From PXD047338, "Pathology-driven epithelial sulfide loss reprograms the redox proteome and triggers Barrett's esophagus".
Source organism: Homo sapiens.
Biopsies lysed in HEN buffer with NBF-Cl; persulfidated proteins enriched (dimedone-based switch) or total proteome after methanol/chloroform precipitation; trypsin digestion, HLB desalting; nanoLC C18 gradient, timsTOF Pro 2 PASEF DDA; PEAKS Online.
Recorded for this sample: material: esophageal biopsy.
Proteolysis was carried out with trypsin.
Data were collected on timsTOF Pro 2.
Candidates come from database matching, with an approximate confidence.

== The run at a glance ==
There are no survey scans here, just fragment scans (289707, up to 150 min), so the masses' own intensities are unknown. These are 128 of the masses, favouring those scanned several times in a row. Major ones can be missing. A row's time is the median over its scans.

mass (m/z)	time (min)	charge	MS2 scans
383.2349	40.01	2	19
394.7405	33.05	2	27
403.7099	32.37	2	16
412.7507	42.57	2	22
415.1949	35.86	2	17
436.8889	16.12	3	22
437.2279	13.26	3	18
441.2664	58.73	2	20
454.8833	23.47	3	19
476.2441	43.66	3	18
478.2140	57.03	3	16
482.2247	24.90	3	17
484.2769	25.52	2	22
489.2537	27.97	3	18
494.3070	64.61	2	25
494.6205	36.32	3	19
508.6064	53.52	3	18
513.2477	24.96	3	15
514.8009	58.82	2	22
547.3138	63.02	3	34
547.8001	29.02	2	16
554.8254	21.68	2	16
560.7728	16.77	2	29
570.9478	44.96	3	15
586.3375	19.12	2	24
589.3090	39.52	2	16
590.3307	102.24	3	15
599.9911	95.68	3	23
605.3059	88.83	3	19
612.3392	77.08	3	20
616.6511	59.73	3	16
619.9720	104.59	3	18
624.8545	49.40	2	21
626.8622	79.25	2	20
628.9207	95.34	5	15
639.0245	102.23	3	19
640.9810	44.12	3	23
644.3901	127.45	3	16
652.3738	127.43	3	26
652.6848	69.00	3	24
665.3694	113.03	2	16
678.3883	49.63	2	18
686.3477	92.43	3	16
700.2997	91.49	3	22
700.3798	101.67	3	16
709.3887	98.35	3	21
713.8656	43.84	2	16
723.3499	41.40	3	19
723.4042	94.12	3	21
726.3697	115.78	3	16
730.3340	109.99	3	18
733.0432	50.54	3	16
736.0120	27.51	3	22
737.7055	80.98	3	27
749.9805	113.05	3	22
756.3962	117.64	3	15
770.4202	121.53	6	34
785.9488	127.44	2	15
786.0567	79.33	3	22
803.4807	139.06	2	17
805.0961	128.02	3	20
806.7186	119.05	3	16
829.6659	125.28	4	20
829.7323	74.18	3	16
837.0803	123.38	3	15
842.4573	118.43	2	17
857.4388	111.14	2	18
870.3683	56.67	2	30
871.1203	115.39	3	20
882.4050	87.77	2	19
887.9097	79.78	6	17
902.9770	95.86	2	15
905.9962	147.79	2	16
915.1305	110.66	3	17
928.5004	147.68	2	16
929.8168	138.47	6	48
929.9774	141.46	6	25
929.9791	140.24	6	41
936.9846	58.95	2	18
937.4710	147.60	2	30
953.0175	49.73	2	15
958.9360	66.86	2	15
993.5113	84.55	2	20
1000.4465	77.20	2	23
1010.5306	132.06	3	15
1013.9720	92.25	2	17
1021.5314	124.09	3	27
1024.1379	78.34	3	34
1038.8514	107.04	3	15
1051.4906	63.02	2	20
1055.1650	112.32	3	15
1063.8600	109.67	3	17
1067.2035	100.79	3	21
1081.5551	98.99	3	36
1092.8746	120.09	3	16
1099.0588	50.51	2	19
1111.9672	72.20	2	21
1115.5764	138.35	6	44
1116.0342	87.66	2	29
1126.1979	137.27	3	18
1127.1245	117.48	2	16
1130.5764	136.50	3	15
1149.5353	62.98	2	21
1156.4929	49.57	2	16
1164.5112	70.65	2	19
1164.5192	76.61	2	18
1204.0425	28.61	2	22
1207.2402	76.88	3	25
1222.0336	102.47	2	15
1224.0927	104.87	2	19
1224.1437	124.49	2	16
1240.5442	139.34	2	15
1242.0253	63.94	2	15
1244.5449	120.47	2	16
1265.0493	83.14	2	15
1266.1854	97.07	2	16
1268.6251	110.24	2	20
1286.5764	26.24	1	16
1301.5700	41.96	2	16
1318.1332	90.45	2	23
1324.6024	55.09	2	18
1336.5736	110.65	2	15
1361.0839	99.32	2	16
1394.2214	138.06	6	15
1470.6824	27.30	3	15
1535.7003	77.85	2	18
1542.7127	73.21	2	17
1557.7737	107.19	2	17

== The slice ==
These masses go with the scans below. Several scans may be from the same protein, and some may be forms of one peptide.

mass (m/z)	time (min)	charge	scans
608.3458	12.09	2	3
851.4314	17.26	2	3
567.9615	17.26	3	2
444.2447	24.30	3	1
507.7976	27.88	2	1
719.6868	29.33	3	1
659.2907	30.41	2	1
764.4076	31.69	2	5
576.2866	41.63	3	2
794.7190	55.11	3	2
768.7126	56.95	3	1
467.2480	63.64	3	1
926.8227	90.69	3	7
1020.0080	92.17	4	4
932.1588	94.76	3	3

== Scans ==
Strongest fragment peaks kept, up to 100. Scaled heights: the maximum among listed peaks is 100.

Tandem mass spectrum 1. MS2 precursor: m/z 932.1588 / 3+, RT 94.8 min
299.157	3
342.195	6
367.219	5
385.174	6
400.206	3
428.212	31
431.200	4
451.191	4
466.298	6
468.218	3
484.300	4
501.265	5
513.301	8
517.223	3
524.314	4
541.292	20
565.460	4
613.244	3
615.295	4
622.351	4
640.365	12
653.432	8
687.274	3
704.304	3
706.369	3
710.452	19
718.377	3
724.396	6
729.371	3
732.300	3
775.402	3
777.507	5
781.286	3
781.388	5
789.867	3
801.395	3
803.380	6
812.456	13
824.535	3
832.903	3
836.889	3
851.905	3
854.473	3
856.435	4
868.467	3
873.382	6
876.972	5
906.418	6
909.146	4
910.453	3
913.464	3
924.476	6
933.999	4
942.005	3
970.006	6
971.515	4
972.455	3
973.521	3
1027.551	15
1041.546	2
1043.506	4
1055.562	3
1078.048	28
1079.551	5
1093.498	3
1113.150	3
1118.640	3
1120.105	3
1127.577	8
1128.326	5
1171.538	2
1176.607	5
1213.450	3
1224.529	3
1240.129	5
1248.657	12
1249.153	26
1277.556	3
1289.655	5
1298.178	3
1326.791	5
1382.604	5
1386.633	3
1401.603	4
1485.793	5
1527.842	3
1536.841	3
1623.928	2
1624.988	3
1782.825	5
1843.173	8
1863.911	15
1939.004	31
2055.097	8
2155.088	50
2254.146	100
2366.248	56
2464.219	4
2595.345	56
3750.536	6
Fragment assignments: 653.432 [y(6)] | 710.452 [y(7)] | 1326.791 [y(12)] | 1623.928 [y(15)] | 812.456 [y(15)++] | 876.972 [y(16)++] | 1939.004 [y(18)] | 970.006 [y(18)++] | 2155.088 [y(20)] | 1078.048 [y(20)++] | 2254.146 [y(21)] | 1127.577 [y(21)++] | 1248.657 [y(23)++] | 2595.345 [y(24)] | 1298.178 [y(24)++] | 428.212 [b(4)] | 541.292 [b(5)] | 640.365 [b(6)] | 856.435 [b(8)] | 913.464 [b(9)] | 1171.538 [b(11)] | 2464.219 [b(23)] | 868.467 [y(16)-NH3++] | 1240.129 [y(23)-NH3++] | 1289.655 [y(24)-NH3++] | 622.351 [b(6)-H2O] | 724.396 [b(7)-NH3] | 513.301 [a(5)] | 1249.153 [y(23)++ M+1]
Peptide matches:
  AQVEIVTDGEEPAEM[Dioxidation]IQVLGPKPALK | 90%
From: Macrophage-capping protein (CAPG, P40121)

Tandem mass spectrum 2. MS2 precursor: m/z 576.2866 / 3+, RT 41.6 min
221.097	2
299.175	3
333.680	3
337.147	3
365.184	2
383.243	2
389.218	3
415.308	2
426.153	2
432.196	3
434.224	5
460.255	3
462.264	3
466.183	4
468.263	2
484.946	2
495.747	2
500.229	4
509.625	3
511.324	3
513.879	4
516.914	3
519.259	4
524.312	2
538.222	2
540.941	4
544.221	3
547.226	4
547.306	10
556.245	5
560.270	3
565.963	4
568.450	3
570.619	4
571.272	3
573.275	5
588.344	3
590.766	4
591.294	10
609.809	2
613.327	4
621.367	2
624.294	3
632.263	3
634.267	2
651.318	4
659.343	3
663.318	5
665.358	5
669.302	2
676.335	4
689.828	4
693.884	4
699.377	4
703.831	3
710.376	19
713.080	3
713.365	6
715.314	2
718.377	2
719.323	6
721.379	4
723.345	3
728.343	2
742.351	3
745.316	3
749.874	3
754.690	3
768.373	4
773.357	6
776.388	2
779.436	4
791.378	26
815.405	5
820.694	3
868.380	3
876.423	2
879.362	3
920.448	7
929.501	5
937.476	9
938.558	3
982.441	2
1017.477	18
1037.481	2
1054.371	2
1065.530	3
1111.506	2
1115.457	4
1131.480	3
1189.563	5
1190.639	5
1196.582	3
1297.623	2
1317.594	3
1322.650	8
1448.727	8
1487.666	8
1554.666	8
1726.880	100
Fragment assignments: 434.224 [y(4)] | 547.306 [y(5)] | 791.378 [y(7)] | 1017.477 [y(9)] | 1317.594 [y(12)] | 723.345 [y(13)++] | 815.405 [y(15)++] | 710.376 [b(7)] | 1065.530 [b(10)] | 590.766 [b(11)++] | 773.357 [y(7)-H2O] | 500.229 [y(9)-H2O++] | 570.619 [precursor-NH3+++]
Peptide matches:
  PALKEGNPEEDLTADK | 99%
From: Macrophage-capping protein (CAPG, P40121)

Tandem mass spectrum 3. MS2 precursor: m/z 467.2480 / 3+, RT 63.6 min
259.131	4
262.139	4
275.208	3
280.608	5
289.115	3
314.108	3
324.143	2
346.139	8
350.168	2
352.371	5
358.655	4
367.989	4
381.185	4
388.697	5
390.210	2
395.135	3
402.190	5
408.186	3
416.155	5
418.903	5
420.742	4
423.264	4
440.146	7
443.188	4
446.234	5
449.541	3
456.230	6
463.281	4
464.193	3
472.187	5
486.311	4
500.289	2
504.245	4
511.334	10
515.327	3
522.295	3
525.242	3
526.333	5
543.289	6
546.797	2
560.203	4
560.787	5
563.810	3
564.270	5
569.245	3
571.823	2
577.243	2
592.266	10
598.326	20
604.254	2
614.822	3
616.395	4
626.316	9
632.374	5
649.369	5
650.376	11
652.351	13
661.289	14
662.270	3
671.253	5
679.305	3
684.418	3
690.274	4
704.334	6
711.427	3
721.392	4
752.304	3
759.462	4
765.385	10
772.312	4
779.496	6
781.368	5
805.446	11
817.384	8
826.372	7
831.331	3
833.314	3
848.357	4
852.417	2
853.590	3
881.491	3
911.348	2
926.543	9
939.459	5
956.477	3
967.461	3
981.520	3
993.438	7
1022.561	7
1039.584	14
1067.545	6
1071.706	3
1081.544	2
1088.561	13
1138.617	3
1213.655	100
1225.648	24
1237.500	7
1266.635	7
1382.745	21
Fragment assignments: 275.208 [y(2)] | 650.376 [y(5)] | 463.281 [y(7)++] | 1039.584 [y(8)] | 563.810 [y(9)++] | 1213.655 [y(10)] | 632.374 [y(5)-H2O] | 1022.561 [y(8)-NH3] | 598.326 [y(10)-H2O++] | 604.254 [b(5)-H2O] | 848.357 [b(7)-NH3] | 289.115 [internal-SSN] | 390.210 [internal-NFK]
Peptide matches:
  WSSNFKDFLKK | 98%
From: STE20-like serine/threonine-protein kinase (SLK, Q9H2G2)

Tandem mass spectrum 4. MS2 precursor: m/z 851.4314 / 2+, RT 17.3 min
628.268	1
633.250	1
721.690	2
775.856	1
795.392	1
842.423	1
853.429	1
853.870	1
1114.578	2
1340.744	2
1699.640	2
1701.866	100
Fragment assignments: 1114.578 [y(9)] | 842.423 [precursor-H2O++] | 1701.866 [precursor]
Peptide matches:
  INSTATPDQDRDKIK | 60%
From: STE20-like serine/threonine-protein kinase (SLK, Q9H2G2), if the peptide is right

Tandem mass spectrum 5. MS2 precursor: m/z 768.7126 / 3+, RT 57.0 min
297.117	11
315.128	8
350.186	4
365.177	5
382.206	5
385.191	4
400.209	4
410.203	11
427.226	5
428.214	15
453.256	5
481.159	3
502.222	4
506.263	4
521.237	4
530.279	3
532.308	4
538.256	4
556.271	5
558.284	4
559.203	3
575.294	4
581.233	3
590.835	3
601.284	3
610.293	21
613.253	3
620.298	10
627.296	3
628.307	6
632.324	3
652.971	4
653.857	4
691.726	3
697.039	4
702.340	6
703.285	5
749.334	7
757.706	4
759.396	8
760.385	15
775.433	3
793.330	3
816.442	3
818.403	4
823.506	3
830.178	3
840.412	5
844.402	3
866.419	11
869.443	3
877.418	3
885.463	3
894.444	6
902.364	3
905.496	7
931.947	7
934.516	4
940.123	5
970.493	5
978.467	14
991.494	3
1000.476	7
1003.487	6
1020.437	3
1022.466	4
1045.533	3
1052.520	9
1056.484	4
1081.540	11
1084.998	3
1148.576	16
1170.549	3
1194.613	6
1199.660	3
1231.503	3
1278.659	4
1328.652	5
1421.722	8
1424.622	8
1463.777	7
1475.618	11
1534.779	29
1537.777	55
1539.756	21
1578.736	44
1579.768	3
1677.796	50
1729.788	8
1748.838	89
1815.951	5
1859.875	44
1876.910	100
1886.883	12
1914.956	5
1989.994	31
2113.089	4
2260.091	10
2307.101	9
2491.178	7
Fragment assignments: 620.298 [y(5)] | 749.334 [y(6)] | 877.418 [y(7)] | 978.467 [y(8)] | 1148.576 [y(10)] | 1578.736 [y(14)] | 1677.796 [y(15)] | 1748.838 [y(16)] | 1876.910 [y(17)] | 1989.994 [y(18)] | 1052.520 [y(19)++] | 315.128 [b(3)] | 428.214 [b(4)] | 556.271 [b(5)] | 866.419 [y(16)-NH3++] | 1859.875 [y(17)-NH3] | 297.117 [b(3)-H2O] | 410.203 [b(4)-H2O] | 538.256 [b(5)-H2O] | 610.293 [b(6)-NH3] | 1537.777 [b(15)-H2O] | 427.226 [internal-ANIQ]
Peptide matches:
  EANIQAVDSEVGLTKEDTQEK | 99%
From: STE20-like serine/threonine-protein kinase (SLK, Q9H2G2)

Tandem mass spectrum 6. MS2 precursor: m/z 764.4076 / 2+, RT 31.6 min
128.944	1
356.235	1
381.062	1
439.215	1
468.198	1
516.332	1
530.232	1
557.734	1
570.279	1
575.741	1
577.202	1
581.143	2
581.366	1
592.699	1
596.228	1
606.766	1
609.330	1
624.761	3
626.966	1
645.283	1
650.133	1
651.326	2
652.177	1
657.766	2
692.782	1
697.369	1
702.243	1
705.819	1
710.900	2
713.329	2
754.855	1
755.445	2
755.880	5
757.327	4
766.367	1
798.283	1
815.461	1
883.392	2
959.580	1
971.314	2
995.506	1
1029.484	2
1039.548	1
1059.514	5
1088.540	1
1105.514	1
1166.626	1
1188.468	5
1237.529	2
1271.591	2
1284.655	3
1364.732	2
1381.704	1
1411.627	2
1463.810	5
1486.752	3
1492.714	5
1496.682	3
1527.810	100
Fragment assignments: 1059.514 [y(11)] | 651.326 [y(13)++] | 1166.626 [b(11)] | 1381.704 [b(14)] | 1527.810 [precursor]
Peptide matches:
  LINKPM[Oxidation]VGPEAGGTK | 90%
From: STE20-like serine/threonine-protein kinase (SLK, Q9H2G2)

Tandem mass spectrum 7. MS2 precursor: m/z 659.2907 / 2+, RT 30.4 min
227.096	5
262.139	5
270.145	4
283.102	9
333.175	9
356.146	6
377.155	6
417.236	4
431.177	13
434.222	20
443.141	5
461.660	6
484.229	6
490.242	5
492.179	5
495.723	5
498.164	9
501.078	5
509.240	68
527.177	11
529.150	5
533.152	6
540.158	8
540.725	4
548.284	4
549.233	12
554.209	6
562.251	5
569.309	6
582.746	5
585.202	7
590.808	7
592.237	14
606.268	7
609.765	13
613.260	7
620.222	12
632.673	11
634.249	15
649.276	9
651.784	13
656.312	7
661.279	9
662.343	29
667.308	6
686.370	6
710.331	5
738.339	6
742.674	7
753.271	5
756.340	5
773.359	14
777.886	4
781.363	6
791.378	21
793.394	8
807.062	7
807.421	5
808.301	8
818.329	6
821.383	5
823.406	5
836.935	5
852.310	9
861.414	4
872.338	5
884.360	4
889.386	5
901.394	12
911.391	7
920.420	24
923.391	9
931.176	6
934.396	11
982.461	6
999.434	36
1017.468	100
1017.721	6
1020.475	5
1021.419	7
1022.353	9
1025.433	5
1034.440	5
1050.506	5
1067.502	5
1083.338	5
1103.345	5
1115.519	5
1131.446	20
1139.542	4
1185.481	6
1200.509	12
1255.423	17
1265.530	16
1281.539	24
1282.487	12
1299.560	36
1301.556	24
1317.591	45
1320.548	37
Compared with scan 2, this peptide measures about 409.27 Da lighter. Shared peaks include that scan's y(4), y(7) and y(9).
Fragment assignments: 262.139 [y(2)] | 333.175 [y(3)] | 434.222 [y(4)] | 662.343 [y(6)] | 791.378 [y(7)] | 920.420 [y(8)] | 1017.468 [y(9)] | 509.240 [y(9)++] | 884.360 [b(8)] | 773.359 [y(7)-H2O] | 283.102 [b(3)-H2O] | 753.271 [b(7)-H2O] | 356.146 [internal-PEE]
Peptide matches:
  EGNPEEDLTADK | 99%
From: Macrophage-capping protein (CAPG, P40121)

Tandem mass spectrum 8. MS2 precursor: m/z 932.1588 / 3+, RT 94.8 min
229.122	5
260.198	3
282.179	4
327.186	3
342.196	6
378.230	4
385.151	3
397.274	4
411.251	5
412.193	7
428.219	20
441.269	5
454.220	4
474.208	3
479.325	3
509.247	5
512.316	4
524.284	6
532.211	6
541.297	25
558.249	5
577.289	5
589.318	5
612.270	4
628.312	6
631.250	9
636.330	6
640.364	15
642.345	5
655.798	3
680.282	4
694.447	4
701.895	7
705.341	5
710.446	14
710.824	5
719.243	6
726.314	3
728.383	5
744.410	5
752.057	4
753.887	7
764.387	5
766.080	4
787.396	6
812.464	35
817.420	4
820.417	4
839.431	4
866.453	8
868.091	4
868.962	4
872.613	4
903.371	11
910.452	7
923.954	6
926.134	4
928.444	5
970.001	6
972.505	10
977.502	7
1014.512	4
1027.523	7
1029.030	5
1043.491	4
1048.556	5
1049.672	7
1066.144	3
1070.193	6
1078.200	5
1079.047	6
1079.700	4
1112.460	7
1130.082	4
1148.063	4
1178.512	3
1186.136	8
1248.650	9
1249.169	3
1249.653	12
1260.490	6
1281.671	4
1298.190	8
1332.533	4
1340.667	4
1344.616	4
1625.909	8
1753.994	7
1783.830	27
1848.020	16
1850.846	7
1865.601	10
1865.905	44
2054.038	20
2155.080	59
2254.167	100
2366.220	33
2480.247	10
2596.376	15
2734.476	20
Fragment assignments: 260.198 [y(2)] | 710.446 [y(7)] | 812.464 [y(15)++] | 970.001 [y(18)++] | 2054.038 [y(19)] | 1027.523 [y(19)++] | 2155.080 [y(20)] | 2254.167 [y(21)] | 1248.650 [y(23)++] | 1298.190 [y(24)++] | 428.219 [b(4)] | 541.297 [b(5)] | 640.364 [b(6)] | 839.431 [b(8)-NH3] | 282.179 [internal-PAL] | 441.269 [internal-VEIV]
Peptide matches:
  AQVEIVTDGEEP[Oxidation]AEM[Oxidation]IQVLGPKPALK | 35%
From: Macrophage-capping protein (CAPG, P40121), if the peptide is right

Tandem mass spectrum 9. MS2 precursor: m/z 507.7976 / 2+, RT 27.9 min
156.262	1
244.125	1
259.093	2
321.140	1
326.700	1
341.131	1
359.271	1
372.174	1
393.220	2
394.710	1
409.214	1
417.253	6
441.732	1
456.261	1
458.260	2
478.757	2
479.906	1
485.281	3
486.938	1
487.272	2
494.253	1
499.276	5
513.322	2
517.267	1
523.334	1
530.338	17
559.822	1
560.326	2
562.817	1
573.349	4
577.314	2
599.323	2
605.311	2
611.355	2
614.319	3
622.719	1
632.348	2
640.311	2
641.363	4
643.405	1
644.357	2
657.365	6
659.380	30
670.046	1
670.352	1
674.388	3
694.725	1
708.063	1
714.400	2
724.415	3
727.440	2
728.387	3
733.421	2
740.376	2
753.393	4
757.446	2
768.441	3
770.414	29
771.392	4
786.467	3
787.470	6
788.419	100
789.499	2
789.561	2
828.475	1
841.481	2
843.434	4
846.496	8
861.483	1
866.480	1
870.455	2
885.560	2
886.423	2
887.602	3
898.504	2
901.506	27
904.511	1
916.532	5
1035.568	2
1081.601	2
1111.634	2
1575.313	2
Fragment assignments: 417.253 [y(3)] | 530.338 [y(4)] | 659.380 [y(5)] | 788.419 [y(6)] | 394.710 [y(6)++] | 901.506 [y(7)] | 641.363 [y(5)-H2O] | 770.414 [y(6)-H2O] | 771.392 [y(6)-NH3] | 259.093 [internal-EE] | 372.174 [internal-IEE]
Peptide matches:
  LIEELKNR | 95%
From: STE20-like serine/threonine-protein kinase (SLK, Q9H2G2)

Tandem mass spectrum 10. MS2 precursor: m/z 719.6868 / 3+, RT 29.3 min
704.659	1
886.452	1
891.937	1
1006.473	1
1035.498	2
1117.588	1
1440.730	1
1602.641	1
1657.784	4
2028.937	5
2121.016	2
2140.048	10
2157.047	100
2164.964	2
Fragment assignments: 1035.498 [y(8)] | 1657.784 [y(14)] | 2028.937 [y(17)] | 1006.473 [y(17)-NH3++] | 2157.047 [precursor]
Peptide matches:
  KEELAQSQHAQEQEFVQK | 60%
From: STE20-like serine/threonine-protein kinase (SLK, Q9H2G2), if the peptide is right

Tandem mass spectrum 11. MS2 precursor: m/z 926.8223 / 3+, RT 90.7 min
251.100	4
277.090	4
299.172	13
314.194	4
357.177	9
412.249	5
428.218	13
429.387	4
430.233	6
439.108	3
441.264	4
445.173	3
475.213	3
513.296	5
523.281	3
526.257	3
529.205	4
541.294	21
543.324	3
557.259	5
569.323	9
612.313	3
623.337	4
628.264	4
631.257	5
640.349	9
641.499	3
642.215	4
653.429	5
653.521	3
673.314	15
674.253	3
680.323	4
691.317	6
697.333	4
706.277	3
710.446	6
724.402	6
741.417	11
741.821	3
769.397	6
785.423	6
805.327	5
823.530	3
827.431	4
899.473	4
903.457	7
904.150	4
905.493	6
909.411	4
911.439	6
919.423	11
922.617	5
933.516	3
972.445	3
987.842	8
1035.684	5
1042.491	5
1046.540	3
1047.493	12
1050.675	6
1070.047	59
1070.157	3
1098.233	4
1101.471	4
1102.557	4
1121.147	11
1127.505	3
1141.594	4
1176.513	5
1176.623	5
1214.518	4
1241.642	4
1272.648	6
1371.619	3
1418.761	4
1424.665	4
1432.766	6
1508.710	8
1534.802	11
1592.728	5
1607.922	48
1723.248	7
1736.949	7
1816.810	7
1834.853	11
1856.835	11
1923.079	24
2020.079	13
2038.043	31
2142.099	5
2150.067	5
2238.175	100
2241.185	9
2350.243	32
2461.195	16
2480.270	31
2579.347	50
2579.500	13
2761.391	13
Compared with scan 1, this peptide measures about 16.01 Da lighter. Recurring here: that scan's b(4), b(5), y(6) and y(7). Shifted by that mass, divided by the ion's charge: scan 1's y(15) to 1607.922, y(20)++ to 1070.047, y(21) to 2238.175, y(24) to 2579.347.
Fragment assignments: 653.429 [y(6)] | 710.446 [y(7)] | 823.530 [y(8)] | 922.617 [y(9)] | 1050.675 [y(10)] | 1607.922 [y(15)] | 1736.949 [y(16)] | 933.516 [y(17)++] | 2038.043 [y(19)] | 1070.047 [y(20)++] | 2238.175 [y(21)] | 2480.270 [y(23)] | 827.431 [y(23)+++] | 2579.347 [y(24)] | 299.172 [b(3)] | 428.218 [b(4)] | 541.294 [b(5)] | 741.417 [b(7)] | 1042.491 [b(10)] | 1856.835 [b(17)] | 2020.079 [y(19)-H2O] | 523.281 [b(5)-H2O] | 623.337 [b(6)-NH3] | 724.402 [b(7)-NH3] | 513.296 [a(5)] | 357.177 [internal-QVE] | 445.173 [internal-PAEM[Oxidation]]
Peptide matches:
  AQVEIVTDGEEPAEM[Oxidation]IQVLGPKPALK | 99%
From: Macrophage-capping protein (CAPG, P40121)

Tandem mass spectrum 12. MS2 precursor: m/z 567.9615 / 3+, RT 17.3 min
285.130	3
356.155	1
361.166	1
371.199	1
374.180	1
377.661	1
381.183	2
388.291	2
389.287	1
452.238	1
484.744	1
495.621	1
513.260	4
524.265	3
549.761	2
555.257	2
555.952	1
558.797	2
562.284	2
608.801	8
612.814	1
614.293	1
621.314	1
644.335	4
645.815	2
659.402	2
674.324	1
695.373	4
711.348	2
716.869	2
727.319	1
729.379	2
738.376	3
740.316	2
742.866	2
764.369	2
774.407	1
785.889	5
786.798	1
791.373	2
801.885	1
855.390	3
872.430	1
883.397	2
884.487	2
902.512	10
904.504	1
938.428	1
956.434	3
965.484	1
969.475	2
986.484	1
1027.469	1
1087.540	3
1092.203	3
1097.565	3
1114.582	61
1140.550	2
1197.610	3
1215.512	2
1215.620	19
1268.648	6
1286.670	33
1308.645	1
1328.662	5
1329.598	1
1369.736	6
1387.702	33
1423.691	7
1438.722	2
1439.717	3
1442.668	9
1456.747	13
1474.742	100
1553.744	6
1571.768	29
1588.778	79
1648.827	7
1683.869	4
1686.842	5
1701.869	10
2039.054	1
Fragment assignments: 388.291 [y(3)] | 902.512 [y(7)] | 1114.582 [y(9)] | 1215.620 [y(10)] | 1286.670 [y(11)] | 1387.702 [y(12)] | 1474.742 [y(13)] | 1588.778 [y(14)] | 1442.668 [b(13)] | 884.487 [y(7)-H2O] | 1097.565 [y(9)-NH3] | 1197.610 [y(10)-H2O] | 1268.648 [y(11)-H2O] | 1456.747 [y(13)-H2O] | 729.379 [y(13)-NH3++] | 1571.768 [y(14)-NH3] | 785.889 [y(14)-H2O++] | 562.284 [precursor-NH3+++] | 1701.869 [precursor]
Peptide matches:
  INSTATPDQDRDKIK | 99%
From: STE20-like serine/threonine-protein kinase (SLK, Q9H2G2)

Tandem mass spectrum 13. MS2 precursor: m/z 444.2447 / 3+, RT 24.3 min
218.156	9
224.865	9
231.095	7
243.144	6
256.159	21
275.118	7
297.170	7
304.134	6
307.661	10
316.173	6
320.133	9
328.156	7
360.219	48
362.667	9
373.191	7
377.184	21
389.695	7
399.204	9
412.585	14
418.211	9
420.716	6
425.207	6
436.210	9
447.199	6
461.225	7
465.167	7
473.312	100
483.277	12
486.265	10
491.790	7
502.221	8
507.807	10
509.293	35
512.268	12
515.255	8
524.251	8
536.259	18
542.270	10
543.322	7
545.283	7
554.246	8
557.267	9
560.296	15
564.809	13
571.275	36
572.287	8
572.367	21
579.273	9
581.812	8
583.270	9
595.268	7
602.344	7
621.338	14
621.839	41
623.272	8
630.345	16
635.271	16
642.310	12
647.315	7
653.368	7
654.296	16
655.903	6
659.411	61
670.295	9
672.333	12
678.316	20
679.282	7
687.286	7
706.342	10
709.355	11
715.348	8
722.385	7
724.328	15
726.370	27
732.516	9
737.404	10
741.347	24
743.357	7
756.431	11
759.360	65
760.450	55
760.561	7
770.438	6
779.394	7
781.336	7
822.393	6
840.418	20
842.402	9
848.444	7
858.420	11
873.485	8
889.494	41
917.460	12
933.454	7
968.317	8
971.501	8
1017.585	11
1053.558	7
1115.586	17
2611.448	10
Fragment assignments: 360.219 [y(4)] | 473.312 [y(5)] | 572.367 [y(6)] | 659.411 [y(7)] | 760.450 [y(8)] | 889.494 [y(9)] | 1017.585 [y(10)] | 509.293 [y(10)++] | 630.345 [y(12)++] | 571.275 [b(5)] | 672.333 [b(6)] | 759.360 [b(7)] | 858.420 [b(8)] | 971.501 [b(9)] | 486.265 [b(9)++] | 621.338 [y(12)-H2O++] | 621.839 [y(12)-NH3++] | 425.207 [b(4)-NH3] | 554.246 [b(5)-NH3] | 328.156 [b(6)-NH3++] | 741.347 [b(7)-H2O] | 840.418 [b(8)-H2O] | 420.716 [b(8)-H2O++] | 231.095 [internal-ET] | 243.144 [internal-NK]
Peptide matches:
  AQNKETSVLAAAK | 99%
From: STE20-like serine/threonine-protein kinase (SLK, Q9H2G2)

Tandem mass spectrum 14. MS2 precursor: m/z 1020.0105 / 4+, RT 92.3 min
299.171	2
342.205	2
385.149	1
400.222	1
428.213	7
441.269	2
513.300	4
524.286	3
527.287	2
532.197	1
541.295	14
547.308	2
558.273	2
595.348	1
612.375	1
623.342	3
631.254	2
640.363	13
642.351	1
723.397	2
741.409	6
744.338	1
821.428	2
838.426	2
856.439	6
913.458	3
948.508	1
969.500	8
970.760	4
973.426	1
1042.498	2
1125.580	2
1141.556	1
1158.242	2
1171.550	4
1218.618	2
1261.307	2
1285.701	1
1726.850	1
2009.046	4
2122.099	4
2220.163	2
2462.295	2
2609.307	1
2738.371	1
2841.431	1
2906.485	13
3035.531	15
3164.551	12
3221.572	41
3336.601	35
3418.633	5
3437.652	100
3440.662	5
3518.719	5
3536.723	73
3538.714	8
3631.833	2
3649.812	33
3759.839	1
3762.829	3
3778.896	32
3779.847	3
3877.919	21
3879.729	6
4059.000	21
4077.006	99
Against scan 11, this peptide measures about 1298.57 Da heavier. Shared peaks include that scan's b(3), b(4), b(5), b(7) and b(10). Shifted by that mass: scan 11's y(7) to 2009.046 (y(19) here), y(8) to 2122.099 (y(20) here), y(15) to 2906.485 (y(27) here), y(16) to 3035.531 (y(28) here), y(19) to 3336.601 (y(31) here).
Fragment assignments: 547.308 [y(5)] | 1726.850 [y(16)] | 2009.046 [y(19)] | 2122.099 [y(20)] | 2462.295 [y(23)] | 821.428 [y(23)+++] | 2609.307 [y(24)] | 2738.371 [y(25)] | 2906.485 [y(27)] | 969.500 [y(27)+++] | 3035.531 [y(28)] | 3164.551 [y(29)] | 3221.572 [y(30)] | 3336.601 [y(31)] | 3437.652 [y(32)] | 3536.723 [y(33)] | 3649.812 [y(34)] | 3778.896 [y(35)] | 3877.919 [y(36)] | 299.171 [b(3)] | 428.213 [b(4)] | 541.295 [b(5)] | 640.363 [b(6)] | 741.409 [b(7)] | 856.439 [b(8)] | 913.458 [b(9)] | 1042.498 [b(10)] | 1171.550 [b(11)] | 3518.719 [y(33)-H2O] | 3631.833 [y(34)-H2O] | 623.342 [b(6)-NH3] | 723.397 [b(7)-H2O] | 838.426 [b(8)-H2O] | 513.300 [a(5)] | 4077.006 [precursor] | 441.269 [internal-VEIV]
Peptide matches:
  AQVEIVTDGEEPAEM[Oxidation]IQVLGPKPALKEGNPEEDLTADK | 90%
From: Macrophage-capping protein (CAPG, P40121)

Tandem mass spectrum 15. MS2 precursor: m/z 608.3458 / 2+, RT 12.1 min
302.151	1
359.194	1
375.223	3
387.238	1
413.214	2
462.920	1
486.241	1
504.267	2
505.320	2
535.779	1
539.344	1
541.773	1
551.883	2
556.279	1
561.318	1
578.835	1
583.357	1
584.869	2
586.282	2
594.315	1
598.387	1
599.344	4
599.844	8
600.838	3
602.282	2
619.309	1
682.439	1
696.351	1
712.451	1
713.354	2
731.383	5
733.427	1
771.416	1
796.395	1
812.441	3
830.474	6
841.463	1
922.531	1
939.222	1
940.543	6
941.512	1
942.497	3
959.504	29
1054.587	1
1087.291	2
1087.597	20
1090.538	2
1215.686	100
Fragment assignments: 375.223 [y(3)] | 504.267 [y(4)] | 731.383 [y(6)] | 830.474 [y(7)] | 959.504 [y(8)] | 1087.597 [y(9)] | 598.387 [b(5)] | 841.463 [b(7)] | 940.543 [b(8)] | 812.441 [y(7)-H2O] | 941.512 [y(8)-H2O] | 922.531 [b(8)-H2O] | 599.344 [precursor-H2O++] | 599.844 [precursor-NH3++] | 1215.686 [precursor]
Peptide matches:
  KKEVINEVEK | 99%
From: STE20-like serine/threonine-protein kinase (SLK, Q9H2G2)

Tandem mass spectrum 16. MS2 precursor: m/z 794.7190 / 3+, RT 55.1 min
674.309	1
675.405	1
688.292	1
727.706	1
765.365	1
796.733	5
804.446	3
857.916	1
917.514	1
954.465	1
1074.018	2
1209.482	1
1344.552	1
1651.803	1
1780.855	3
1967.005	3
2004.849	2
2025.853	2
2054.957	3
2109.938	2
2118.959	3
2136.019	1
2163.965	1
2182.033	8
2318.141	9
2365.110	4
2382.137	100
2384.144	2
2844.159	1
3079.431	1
Fragment assignments: 675.405 [y(6)] | 804.446 [y(7)] | 917.514 [y(8)] | 1651.803 [y(14)] | 1780.855 [y(15)] | 2118.959 [b(18)-H2O] | 2382.137 [precursor]
Peptide matches:
  AKESWEM[Oxidation]NSEEKLEQSTIVK | 90%
From: Peptidyl-prolyl cis-trans isomerase FKBP4 (FKBP4, Q02790)

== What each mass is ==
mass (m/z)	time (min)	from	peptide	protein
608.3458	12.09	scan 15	KKEVINEVEK	SLK
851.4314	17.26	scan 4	INSTATPDQDRDKIK (uncertain)	SLK, if the peptide is right
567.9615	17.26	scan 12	INSTATPDQDRDKIK	SLK
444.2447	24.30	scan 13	AQNKETSVLAAAK	SLK
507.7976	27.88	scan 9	LIEELKNR	SLK
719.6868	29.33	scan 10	KEELAQSQHAQEQEFVQK (uncertain)	SLK, if the peptide is right
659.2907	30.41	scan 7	EGNPEEDLTADK	CAPG
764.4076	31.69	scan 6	LINKPM[Oxidation]VGPEAGGTK	SLK
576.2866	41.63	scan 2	PALKEGNPEEDLTADK	CAPG
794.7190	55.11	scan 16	AKESWEM[Oxidation]NSEEKLEQSTIVK	FKBP4
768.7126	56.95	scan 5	EANIQAVDSEVGLTKEDTQEK	SLK
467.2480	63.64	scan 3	WSSNFKDFLKK	SLK
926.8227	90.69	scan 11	AQVEIVTDGEEPAEM[Oxidation]IQVLGPKPALK	CAPG
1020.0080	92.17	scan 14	AQVEIVTDGEEPAEM[Oxidation]IQVLGPKPALKEGNPEEDLTADK	CAPG
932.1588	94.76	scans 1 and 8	AQVEIVTDGEEPAEM[Dioxidation]IQVLGPKPALK	CAPG

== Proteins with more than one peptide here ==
- Scans 1, 2, 7, 11 and 14: 4 peptides of Macrophage-capping protein (CAPG, P40121). These scans cover residues 206-243 of its 348 residues. Scan 8 may belong here too.
- Scans 3, 5, 6, 9, 12, 13 and 15: 7 peptides of STE20-like serine/threonine-protein kinase (SLK, Q9H2G2). These scans cover residues 51-63, 261-271, 510-530, 584-598, 926-935, 1056-1063 and 1092-1106 of its 1235 residues. Scans 4 and 10 may belong here too.